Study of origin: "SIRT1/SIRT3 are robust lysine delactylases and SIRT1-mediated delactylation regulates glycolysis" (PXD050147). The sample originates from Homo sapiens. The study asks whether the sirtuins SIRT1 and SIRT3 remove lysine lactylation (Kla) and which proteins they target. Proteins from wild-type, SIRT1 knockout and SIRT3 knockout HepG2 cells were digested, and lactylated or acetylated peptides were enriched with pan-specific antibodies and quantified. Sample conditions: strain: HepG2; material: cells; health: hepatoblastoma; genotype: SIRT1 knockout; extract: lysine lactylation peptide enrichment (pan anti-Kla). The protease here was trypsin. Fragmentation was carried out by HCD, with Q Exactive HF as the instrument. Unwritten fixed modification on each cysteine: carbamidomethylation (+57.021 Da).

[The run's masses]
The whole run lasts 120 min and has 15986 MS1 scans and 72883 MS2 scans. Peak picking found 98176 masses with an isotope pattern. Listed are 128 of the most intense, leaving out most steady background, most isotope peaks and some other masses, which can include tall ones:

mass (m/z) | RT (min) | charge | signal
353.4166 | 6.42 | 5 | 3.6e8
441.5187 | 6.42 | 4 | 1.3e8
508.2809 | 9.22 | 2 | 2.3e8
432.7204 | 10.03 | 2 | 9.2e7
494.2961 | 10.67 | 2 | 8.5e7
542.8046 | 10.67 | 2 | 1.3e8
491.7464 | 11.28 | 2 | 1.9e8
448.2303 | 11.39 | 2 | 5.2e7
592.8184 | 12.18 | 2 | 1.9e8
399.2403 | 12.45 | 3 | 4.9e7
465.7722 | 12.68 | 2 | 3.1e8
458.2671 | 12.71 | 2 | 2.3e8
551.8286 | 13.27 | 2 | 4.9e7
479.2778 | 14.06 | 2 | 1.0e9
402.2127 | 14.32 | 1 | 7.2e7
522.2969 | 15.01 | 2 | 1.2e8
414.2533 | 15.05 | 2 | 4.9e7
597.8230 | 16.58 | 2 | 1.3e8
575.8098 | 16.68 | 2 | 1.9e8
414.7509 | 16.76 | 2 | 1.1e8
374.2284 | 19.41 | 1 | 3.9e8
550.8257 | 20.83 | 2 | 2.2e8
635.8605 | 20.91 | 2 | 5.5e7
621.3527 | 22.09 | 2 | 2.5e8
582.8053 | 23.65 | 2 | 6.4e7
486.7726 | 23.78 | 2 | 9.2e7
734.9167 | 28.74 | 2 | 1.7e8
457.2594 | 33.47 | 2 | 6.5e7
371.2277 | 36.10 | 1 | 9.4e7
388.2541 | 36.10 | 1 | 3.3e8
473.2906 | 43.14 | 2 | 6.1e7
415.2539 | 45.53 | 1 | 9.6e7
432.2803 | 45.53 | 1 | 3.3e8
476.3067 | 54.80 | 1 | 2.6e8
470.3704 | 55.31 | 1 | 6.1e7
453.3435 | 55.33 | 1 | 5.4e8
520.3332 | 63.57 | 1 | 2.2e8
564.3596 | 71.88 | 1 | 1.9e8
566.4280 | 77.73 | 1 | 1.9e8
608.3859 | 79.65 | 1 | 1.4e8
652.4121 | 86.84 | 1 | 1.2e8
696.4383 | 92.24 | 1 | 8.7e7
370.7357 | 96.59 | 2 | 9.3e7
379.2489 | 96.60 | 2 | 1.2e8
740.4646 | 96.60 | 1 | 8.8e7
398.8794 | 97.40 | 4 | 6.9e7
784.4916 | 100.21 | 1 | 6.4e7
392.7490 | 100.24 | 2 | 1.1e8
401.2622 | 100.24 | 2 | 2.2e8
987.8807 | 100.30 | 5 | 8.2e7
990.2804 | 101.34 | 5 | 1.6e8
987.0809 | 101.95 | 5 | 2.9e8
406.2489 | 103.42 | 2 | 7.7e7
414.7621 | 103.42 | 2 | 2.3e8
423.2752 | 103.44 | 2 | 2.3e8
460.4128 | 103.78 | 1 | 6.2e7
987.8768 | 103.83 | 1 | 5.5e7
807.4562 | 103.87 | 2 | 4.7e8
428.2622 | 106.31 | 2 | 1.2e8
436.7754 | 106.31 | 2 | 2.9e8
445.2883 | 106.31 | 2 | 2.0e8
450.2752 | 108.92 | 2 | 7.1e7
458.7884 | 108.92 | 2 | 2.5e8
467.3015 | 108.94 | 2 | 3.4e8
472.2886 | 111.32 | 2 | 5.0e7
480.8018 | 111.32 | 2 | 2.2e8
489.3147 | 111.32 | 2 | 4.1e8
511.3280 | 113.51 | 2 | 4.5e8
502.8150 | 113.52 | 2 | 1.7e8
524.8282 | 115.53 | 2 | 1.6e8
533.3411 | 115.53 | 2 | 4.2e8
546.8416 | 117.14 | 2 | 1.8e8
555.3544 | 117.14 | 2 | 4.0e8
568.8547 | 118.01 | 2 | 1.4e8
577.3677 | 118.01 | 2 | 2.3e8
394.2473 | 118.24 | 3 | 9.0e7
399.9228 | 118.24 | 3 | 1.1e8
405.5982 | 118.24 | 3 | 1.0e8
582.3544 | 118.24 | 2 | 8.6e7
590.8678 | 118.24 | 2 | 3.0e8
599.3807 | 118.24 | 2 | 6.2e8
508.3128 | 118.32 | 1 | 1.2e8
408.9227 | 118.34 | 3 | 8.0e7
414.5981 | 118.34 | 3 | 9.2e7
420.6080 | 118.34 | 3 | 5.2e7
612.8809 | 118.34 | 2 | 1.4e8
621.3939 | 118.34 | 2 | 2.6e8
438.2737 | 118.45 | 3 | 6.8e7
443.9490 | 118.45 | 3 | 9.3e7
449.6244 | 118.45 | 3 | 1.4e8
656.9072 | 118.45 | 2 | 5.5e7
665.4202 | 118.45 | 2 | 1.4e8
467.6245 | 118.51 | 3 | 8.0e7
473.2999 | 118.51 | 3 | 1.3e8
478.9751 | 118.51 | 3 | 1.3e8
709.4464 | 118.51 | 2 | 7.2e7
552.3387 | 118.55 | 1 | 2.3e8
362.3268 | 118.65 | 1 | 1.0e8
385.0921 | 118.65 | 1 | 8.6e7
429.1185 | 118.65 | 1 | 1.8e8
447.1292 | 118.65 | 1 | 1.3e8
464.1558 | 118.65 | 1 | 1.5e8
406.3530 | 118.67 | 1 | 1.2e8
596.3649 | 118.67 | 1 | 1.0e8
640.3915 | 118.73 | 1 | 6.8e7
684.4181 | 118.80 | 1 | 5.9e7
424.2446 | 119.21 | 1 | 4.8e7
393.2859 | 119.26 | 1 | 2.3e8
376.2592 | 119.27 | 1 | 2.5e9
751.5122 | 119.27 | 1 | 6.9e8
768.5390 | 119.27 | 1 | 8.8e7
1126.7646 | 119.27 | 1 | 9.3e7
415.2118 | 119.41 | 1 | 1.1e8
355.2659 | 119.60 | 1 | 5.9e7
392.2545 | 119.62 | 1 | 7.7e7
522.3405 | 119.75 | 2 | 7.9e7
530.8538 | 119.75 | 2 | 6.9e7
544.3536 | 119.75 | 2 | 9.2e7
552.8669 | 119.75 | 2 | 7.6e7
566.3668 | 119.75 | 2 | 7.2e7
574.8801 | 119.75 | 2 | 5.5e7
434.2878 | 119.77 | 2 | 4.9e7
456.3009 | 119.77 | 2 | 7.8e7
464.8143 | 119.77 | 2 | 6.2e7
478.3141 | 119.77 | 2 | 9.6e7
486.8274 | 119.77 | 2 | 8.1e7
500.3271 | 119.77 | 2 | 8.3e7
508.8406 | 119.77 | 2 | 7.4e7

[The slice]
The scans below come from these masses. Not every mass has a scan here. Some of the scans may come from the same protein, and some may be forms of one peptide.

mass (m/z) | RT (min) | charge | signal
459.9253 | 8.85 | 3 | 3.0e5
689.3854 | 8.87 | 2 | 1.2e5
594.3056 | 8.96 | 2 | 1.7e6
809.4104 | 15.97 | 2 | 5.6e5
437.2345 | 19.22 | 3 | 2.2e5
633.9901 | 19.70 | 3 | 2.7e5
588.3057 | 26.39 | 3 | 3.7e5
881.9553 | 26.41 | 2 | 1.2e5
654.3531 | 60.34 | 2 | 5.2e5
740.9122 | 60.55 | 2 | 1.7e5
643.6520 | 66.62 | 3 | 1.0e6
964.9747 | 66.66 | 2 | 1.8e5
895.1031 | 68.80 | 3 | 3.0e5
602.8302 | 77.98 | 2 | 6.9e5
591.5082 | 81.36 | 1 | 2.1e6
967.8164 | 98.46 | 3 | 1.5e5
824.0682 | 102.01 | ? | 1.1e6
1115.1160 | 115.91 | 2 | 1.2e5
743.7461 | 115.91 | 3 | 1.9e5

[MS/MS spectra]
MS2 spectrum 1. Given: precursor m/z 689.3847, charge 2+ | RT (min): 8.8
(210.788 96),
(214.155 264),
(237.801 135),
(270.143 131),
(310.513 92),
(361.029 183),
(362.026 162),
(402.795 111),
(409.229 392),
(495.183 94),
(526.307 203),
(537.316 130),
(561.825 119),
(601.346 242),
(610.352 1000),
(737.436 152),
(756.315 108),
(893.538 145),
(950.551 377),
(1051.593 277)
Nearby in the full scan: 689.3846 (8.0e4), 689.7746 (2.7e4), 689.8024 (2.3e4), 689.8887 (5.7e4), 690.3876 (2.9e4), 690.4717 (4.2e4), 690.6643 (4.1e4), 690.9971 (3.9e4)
Assigned peaks: y3 +PHR 409.229; y4 +K 537.316; y5 +K(lac) 737.436; y7 +GV 893.538; y8 +G 950.551; y9 +T 1051.593; y9²⁺ 526.307; y10²⁺ +A 561.825; y11²⁺ +P 610.352; y11-H2O²⁺ 601.346; int. PAT 270.143
Likeliest peptide: SAPATGGVK(lac)KPHR
Posterior probability: 0.60
Runners-up: SAPATGGVKK(lac)PHR [0.15]
Too few site-determining ions to place the modification firmly.
Source protein: Histone H3.1 (H3C1, P68431) (or a close relative), if the peptide is right

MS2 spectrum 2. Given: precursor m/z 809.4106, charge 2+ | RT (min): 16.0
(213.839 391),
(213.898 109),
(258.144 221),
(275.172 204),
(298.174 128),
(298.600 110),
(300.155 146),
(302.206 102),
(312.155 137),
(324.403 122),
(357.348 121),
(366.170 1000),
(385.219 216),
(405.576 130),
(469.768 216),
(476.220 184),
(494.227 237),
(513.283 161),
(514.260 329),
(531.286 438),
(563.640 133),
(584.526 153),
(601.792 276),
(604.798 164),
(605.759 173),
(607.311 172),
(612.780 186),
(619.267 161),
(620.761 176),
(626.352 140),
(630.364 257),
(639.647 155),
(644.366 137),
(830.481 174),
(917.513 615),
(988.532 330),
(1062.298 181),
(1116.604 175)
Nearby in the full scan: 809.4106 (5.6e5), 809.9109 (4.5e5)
Assigned peaks: y2 +QK 275.172; y4 +QQ 531.286; y5 +V 630.364; y6 +K(lac) 830.481; y7 +S 917.513; y8 +A 988.532; y9 +Q 1116.604; b3 +LAD 300.155; y2-NH3 258.144; y3-H2O 385.219; y4-H2O 513.283; y4-NH3 514.260; y10-H2O²⁺ 607.311
Likeliest peptide: LADSDQASK(lac)VQQQK
Posterior probability: 0.75
Runners-up: nothing close
Source protein: Nuclear mitotic apparatus protein 1 (NUMA1, Q14980), if the peptide is right

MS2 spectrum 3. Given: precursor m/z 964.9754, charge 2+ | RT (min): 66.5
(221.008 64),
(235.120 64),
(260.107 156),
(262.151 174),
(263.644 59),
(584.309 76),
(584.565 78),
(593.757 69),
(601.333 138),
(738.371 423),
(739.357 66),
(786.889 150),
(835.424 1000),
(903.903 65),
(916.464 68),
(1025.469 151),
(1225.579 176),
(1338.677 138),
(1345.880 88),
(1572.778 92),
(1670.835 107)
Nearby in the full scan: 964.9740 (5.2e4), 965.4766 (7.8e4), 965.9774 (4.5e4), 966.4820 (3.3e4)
Assigned peaks: y2 +SR 262.151; y5 +PLE 601.333; y8 +TCY 1025.469; y9 +K(lac) 1225.579; y10 +L 1338.677; y11²⁺ +H 738.371; y12 +P 1572.778; y12²⁺ 786.889; y13²⁺ +P 835.424; b2 +VC 260.107; y5-NH3 584.309; int. PH 235.120
Likeliest peptide: VCPPHLK(lac)TCYPLESR
Posterior probability: 0.90
Runners-up: nothing close
Source protein: Nuclear mitotic apparatus protein 1 (NUMA1, Q14980)

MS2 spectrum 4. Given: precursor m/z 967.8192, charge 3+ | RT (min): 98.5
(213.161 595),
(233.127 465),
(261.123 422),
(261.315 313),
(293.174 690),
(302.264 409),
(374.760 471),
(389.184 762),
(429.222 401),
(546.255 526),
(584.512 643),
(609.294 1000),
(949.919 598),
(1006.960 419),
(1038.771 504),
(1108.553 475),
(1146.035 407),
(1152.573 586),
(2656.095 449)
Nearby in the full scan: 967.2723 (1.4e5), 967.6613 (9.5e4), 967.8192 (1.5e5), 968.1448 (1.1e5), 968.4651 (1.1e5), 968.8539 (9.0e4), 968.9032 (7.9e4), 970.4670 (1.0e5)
Assigned peaks: none
Likeliest peptide: not identified

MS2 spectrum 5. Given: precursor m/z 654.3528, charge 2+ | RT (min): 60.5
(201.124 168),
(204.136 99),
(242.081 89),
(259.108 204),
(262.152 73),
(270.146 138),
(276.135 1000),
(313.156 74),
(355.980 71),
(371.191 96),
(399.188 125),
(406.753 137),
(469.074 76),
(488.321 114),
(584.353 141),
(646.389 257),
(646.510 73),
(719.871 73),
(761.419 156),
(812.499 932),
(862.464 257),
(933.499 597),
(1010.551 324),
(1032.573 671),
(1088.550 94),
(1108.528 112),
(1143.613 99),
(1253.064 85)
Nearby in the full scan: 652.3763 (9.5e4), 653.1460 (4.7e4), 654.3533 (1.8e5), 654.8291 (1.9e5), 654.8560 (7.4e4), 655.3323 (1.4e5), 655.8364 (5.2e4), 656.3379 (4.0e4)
Assigned peaks: y2 +SR 262.152; y5 +ALK(lac) 646.389; y6 +D 761.419; y7 +T 862.464; y8 +A 933.499; y9 +V 1032.573; b2 +FQ 276.135; y10-NH3 1143.613; b2-NH3 259.108
Likeliest peptide: FQVATDALK(lac)SR
Posterior probability: 0.70
Runners-up: nothing close
Source protein: Nuclear mitotic apparatus protein 1 (NUMA1, Q14980), if the peptide is right

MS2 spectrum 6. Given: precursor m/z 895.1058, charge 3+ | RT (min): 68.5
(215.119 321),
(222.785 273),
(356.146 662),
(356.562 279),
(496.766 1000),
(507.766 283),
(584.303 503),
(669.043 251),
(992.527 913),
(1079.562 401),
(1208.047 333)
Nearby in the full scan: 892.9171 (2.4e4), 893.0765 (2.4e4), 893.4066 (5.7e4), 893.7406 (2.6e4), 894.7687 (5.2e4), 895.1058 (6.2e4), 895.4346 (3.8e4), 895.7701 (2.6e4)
Assigned peaks: y8 992.527; y8²⁺ 496.766; y9 +S 1079.562; y21²⁺ 1208.047; int. PEE 356.146
Likeliest peptide: APVPSTCSSTFPEELSPPSHQAK(lac)R via the M+1 peak
Posterior probability: 0.40
Runners-up: nothing close
Source protein: Nuclear mitotic apparatus protein 1 (NUMA1, Q14980), if the peptide is right

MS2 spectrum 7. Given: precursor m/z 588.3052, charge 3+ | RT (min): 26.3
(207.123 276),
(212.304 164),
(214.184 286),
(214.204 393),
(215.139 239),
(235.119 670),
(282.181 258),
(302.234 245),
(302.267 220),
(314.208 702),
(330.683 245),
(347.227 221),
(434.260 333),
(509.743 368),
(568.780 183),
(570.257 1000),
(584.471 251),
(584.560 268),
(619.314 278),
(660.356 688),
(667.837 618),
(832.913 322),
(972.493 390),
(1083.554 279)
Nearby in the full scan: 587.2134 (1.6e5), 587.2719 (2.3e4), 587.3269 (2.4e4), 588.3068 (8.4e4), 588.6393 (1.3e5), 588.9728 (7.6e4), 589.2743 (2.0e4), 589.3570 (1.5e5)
Assigned peaks: y2 +K(lac)K 347.227; y3 +S 434.260; y5 +PE 660.356; y5²⁺ 330.683; y9 972.493; y11²⁺ +HQ 619.314; y12²⁺ +P 667.837; b3-H2O 282.181
Likeliest peptide: VSLEPHQGPGTPESK(lac)K
Posterior probability: 0.35
Runners-up: nothing close
Source protein: Nuclear mitotic apparatus protein 1 (NUMA1, Q14980), if the peptide is right

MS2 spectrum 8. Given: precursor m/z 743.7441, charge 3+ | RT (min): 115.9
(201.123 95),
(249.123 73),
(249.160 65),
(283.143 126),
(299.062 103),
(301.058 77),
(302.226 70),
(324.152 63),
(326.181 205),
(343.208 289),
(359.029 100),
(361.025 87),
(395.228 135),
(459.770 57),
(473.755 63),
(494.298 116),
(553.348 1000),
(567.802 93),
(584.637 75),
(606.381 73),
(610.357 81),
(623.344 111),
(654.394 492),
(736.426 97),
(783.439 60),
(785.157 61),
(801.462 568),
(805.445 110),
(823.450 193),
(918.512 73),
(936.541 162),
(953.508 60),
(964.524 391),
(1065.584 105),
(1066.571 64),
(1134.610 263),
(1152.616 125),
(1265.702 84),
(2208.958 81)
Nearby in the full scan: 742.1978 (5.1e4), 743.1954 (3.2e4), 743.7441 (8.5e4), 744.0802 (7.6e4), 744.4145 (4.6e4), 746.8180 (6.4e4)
Assigned peaks: none
Likeliest peptide: unidentified

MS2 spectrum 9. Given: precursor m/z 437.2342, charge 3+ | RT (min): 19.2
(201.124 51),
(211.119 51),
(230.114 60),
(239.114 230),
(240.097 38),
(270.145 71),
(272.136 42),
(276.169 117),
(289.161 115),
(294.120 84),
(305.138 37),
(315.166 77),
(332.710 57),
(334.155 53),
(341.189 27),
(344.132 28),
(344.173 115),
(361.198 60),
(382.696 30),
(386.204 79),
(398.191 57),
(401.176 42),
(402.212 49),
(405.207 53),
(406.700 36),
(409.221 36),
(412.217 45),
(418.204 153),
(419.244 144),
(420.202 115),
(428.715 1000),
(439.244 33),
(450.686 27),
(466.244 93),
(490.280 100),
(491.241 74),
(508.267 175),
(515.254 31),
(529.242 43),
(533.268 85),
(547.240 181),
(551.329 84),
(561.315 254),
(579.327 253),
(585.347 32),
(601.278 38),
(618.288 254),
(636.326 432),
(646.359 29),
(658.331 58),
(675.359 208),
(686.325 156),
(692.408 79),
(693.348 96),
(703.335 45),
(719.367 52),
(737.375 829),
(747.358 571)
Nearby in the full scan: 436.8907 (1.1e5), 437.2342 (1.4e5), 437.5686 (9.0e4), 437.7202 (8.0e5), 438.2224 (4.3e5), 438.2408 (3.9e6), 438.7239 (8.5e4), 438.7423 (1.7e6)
Assigned peaks: y2 +NR 289.161; y3 +E 418.204; y4 +E 547.240; y5 +A 618.288; b3 +K(lac)AH 409.221; b4 +G 466.244; b5 +L 579.327; b6 +L 692.408; y2-NH3 272.136; y3-NH3 401.176; y4-H2O 529.242; b5-H2O 561.315; a5 551.329
Likeliest peptide: K(lac)AHGLLAEENR
Posterior probability: 0.75
Runners-up: nothing close
Source protein: Nuclear mitotic apparatus protein 1 (NUMA1, Q14980), if the peptide is right

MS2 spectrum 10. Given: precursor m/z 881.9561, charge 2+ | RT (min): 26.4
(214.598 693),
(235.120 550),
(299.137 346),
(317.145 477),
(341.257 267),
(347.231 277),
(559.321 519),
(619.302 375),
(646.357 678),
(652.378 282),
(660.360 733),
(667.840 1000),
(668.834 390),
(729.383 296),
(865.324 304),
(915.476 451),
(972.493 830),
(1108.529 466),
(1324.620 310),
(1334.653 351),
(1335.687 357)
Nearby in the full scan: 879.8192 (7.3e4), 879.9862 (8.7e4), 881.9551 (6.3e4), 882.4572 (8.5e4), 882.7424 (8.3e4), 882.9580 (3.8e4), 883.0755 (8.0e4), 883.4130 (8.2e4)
Assigned peaks: y2 +K(lac)K 347.231; y5 +PES 660.360; y8 +PGT 915.476; y9 +G 972.493; y11²⁺ +HQ 619.302; y12 +P 1334.653; y12²⁺ 667.840; int. PH 235.120
Likeliest peptide: VSLEPHQGPGTPESK(lac)K
Posterior probability: 0.35
Runners-up: nothing close
Source protein: Nuclear mitotic apparatus protein 1 (NUMA1, Q14980), if the peptide is right

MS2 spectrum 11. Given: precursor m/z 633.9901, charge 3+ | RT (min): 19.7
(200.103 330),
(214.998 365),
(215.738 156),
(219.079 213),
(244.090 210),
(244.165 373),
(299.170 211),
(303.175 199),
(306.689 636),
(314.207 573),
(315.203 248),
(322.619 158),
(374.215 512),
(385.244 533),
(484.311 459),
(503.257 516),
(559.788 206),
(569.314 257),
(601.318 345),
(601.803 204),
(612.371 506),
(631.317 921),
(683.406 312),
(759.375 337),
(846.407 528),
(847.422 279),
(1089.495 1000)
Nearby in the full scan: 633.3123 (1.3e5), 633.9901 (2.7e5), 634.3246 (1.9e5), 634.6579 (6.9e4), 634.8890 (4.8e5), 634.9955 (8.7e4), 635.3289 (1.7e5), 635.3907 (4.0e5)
Assigned peaks: y2 +QR 303.175; y3 +A 374.215; y4 +E 503.257; y5 +Q 631.317; y6 +Q 759.375; y7 +S 846.407; y10 +GGE 1089.495; b2 +LK(lac) 314.207; b3 +A 385.244; b4 +V 484.311; b5 +Q 612.371; b5²⁺ 306.689; b6 +A 683.406; int. QA 200.103; int. GGE 244.090; int. AVQ 299.170
Likeliest peptide: LK(lac)AVQAQGGESQQEAQR
Posterior probability: 0.75
Runners-up: nothing close
Source protein: Nuclear mitotic apparatus protein 1 (NUMA1, Q14980), if the peptide is right

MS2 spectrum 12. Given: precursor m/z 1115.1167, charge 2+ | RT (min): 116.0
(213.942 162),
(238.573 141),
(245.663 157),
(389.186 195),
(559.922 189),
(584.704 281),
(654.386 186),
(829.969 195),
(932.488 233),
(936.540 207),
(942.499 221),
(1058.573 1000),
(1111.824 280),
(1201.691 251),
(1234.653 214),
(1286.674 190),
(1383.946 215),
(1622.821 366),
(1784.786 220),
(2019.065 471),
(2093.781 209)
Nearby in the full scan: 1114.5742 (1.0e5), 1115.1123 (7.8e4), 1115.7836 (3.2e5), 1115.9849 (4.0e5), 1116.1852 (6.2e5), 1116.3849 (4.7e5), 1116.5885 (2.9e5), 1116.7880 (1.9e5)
Assigned peaks: y6 654.386; y14 1622.821; y17 +PK(lac)V 2019.065; y18²⁺ +P 1058.573; b8 936.540
Likeliest peptide: LPPK(lac)VESLESLYFTPIPAR
Posterior probability: 0.30
Runners-up: nothing close
Source protein: Nuclear mitotic apparatus protein 1 (NUMA1, Q14980), if the peptide is right

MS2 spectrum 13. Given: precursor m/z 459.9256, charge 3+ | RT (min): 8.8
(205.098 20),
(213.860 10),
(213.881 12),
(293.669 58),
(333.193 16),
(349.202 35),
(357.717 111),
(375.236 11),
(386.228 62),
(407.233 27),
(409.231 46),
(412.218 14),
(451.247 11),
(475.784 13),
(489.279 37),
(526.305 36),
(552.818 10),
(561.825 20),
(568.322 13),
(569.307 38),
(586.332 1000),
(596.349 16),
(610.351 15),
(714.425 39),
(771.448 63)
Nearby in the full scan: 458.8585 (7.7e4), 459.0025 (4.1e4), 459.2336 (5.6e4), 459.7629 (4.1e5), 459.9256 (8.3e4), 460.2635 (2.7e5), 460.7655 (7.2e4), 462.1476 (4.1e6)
Assigned peaks: y3 +PHR 409.231; y8²⁺ 475.784; y9²⁺ +T 526.305; y10²⁺ +A 561.825; y11²⁺ +P 610.351; y11³⁺ 407.233; y10-H2O²⁺ 552.818; b9-H2O²⁺ 412.218
Likeliest peptide: SAPATGGVK(lac)KPHR
Posterior probability: 0.25
Runners-up: SAPATGGVKK(lac)PHR [0.10]
Too few site-determining ions to place the modification firmly.
Source protein: Histone H3.1 (H3C1, P68431) (or a close relative), if the peptide is right

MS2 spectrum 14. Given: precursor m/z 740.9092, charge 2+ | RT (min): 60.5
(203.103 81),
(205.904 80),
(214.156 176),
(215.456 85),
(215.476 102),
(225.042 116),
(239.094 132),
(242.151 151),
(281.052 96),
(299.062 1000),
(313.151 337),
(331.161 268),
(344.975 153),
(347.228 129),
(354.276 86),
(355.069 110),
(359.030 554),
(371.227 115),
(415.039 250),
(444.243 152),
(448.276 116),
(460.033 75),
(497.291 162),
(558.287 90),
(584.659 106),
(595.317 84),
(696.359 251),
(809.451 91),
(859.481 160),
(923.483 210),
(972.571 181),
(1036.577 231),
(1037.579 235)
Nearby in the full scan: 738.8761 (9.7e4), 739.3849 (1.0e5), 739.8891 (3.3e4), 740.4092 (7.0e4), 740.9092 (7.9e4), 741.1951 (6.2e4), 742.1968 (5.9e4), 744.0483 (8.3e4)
Assigned peaks: y2 +K(lac)K 347.228; y3 +T 448.276; y4 +M(ox) 595.317; y5 +T 696.359; y6 +I 809.451; y7 +N 923.483; y8 +I 1036.577; b2 +TT 203.103; b3 +Q 331.161; b4 +I 444.243; y8-CH4SO 972.571; b3-H2O 313.151; y8 13C 1037.579
Likeliest peptide: TTQIINITM(ox)TK(lac)K via the M+1 peak
Posterior probability: 0.75
Runners-up: nothing close
Source protein: Nuclear mitotic apparatus protein 1 (NUMA1, Q14980), if the peptide is right

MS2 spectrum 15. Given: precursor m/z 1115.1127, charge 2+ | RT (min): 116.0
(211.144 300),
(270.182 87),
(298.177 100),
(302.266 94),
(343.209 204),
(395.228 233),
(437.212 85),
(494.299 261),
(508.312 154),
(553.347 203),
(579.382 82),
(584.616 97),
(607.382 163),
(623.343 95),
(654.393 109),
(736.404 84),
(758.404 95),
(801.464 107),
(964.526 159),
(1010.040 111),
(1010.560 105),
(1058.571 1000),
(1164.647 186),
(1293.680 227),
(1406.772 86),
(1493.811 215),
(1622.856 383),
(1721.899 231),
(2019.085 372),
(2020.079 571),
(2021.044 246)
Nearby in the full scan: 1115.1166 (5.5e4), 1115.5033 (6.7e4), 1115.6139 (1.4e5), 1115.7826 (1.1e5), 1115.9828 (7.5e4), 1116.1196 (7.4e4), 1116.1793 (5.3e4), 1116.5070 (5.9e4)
Assigned peaks: y3 +PAR 343.209; y5 +PI 553.347; y6 +T 654.393; y7 +F 801.464; y8 +Y 964.526; y10 +SL 1164.647; y11 +E 1293.680; y12 +L 1406.772; y13 +S 1493.811; y14 +E 1622.856; y15 +V 1721.899; y17 +PK(lac) 2019.085; y17²⁺ 1010.040; y18²⁺ +P 1058.571; b2 +LP 211.144; b4 +PK(lac) 508.312; b5 +V 607.382; int. PK(lac)-CO 270.182; int. PK(lac) 298.177; int. PPK(lac) 395.228; int. PPK(lac)V 494.299; int. PPK(lac)VE 623.343; y17 13C 2020.079
Likeliest peptide: LPPK(lac)VESLESLYFTPIPAR
Posterior probability: 0.75
Runners-up: nothing close
Source protein: Nuclear mitotic apparatus protein 1 (NUMA1, Q14980), if the peptide is right

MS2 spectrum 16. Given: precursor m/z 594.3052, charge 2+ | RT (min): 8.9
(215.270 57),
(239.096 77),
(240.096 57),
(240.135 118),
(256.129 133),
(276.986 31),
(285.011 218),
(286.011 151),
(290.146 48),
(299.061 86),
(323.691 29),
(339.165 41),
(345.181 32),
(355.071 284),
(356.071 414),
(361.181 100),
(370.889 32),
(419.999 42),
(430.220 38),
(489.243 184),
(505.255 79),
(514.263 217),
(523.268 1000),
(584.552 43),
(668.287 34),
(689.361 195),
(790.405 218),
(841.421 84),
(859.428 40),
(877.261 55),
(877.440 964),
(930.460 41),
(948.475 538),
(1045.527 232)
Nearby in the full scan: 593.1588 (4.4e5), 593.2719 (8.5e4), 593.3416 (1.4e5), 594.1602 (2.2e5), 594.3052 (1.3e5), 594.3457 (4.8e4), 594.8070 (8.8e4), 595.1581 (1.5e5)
Assigned peaks: y2 +DR 290.146; y3 +A 361.181; y4 +Q 489.243; y5 +K(lac) 689.361; y5²⁺ 345.181; y6 +T 790.405; y7 +S 877.440; y8 +A 948.475; y9 +P 1045.527; y9²⁺ 523.268; b3 +AAP 240.135; y7-H2O 859.428; y7-H2O²⁺ 430.220; y8-H2O 930.460; y9-H2O²⁺ 514.263; int. PAS 256.129
Likeliest peptide: AAPASTK(lac)QADR
Posterior probability: 0.75
Runners-up: nothing close
Source protein: Nuclear mitotic apparatus protein 1 (NUMA1, Q14980), if the peptide is right

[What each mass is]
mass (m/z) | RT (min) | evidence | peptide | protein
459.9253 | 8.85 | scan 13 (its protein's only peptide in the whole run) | SAPATGGVK(lac)KPHR (only a guess) | H3C1 (or a close relative), if the peptide is right (rests on one peptide)
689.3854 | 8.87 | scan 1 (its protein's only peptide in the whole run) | SAPATGGVK(lac)KPHR (uncertain) | H3C1 (or a close relative), if the peptide is right (rests on one peptide)
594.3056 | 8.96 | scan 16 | AAPASTK(lac)QADR (uncertain) | NUMA1, if the peptide is right
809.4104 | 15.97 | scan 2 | LADSDQASK(lac)VQQQK (uncertain) | NUMA1, if the peptide is right
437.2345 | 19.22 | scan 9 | K(lac)AHGLLAEENR (uncertain) | NUMA1, if the peptide is right
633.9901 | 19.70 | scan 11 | LK(lac)AVQAQGGESQQEAQR (uncertain) | NUMA1, if the peptide is right
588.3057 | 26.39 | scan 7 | VSLEPHQGPGTPESK(lac)K (only a guess) | NUMA1, if the peptide is right
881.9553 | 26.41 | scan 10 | VSLEPHQGPGTPESK(lac)K (only a guess) | NUMA1, if the peptide is right
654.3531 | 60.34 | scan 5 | FQVATDALK(lac)SR (uncertain) | NUMA1, if the peptide is right
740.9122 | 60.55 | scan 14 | TTQIINITM(ox)TK(lac)K via the M+1 peak (uncertain) | NUMA1, if the peptide is right
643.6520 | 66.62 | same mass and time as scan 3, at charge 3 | VCPPHLK(lac)TCYPLESR | NUMA1
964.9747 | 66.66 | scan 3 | VCPPHLK(lac)TCYPLESR | NUMA1
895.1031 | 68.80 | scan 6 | APVPSTCSSTFPEELSPPSHQAK(lac)R via the M+1 peak (only a guess) | NUMA1, if the peptide is right
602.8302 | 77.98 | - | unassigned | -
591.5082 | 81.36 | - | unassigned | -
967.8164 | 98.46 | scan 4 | unassigned | -
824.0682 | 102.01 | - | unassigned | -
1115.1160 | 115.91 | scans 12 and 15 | LPPK(lac)VESLESLYFTPIPAR (uncertain) | NUMA1, if the peptide is right
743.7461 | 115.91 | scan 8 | unassigned | -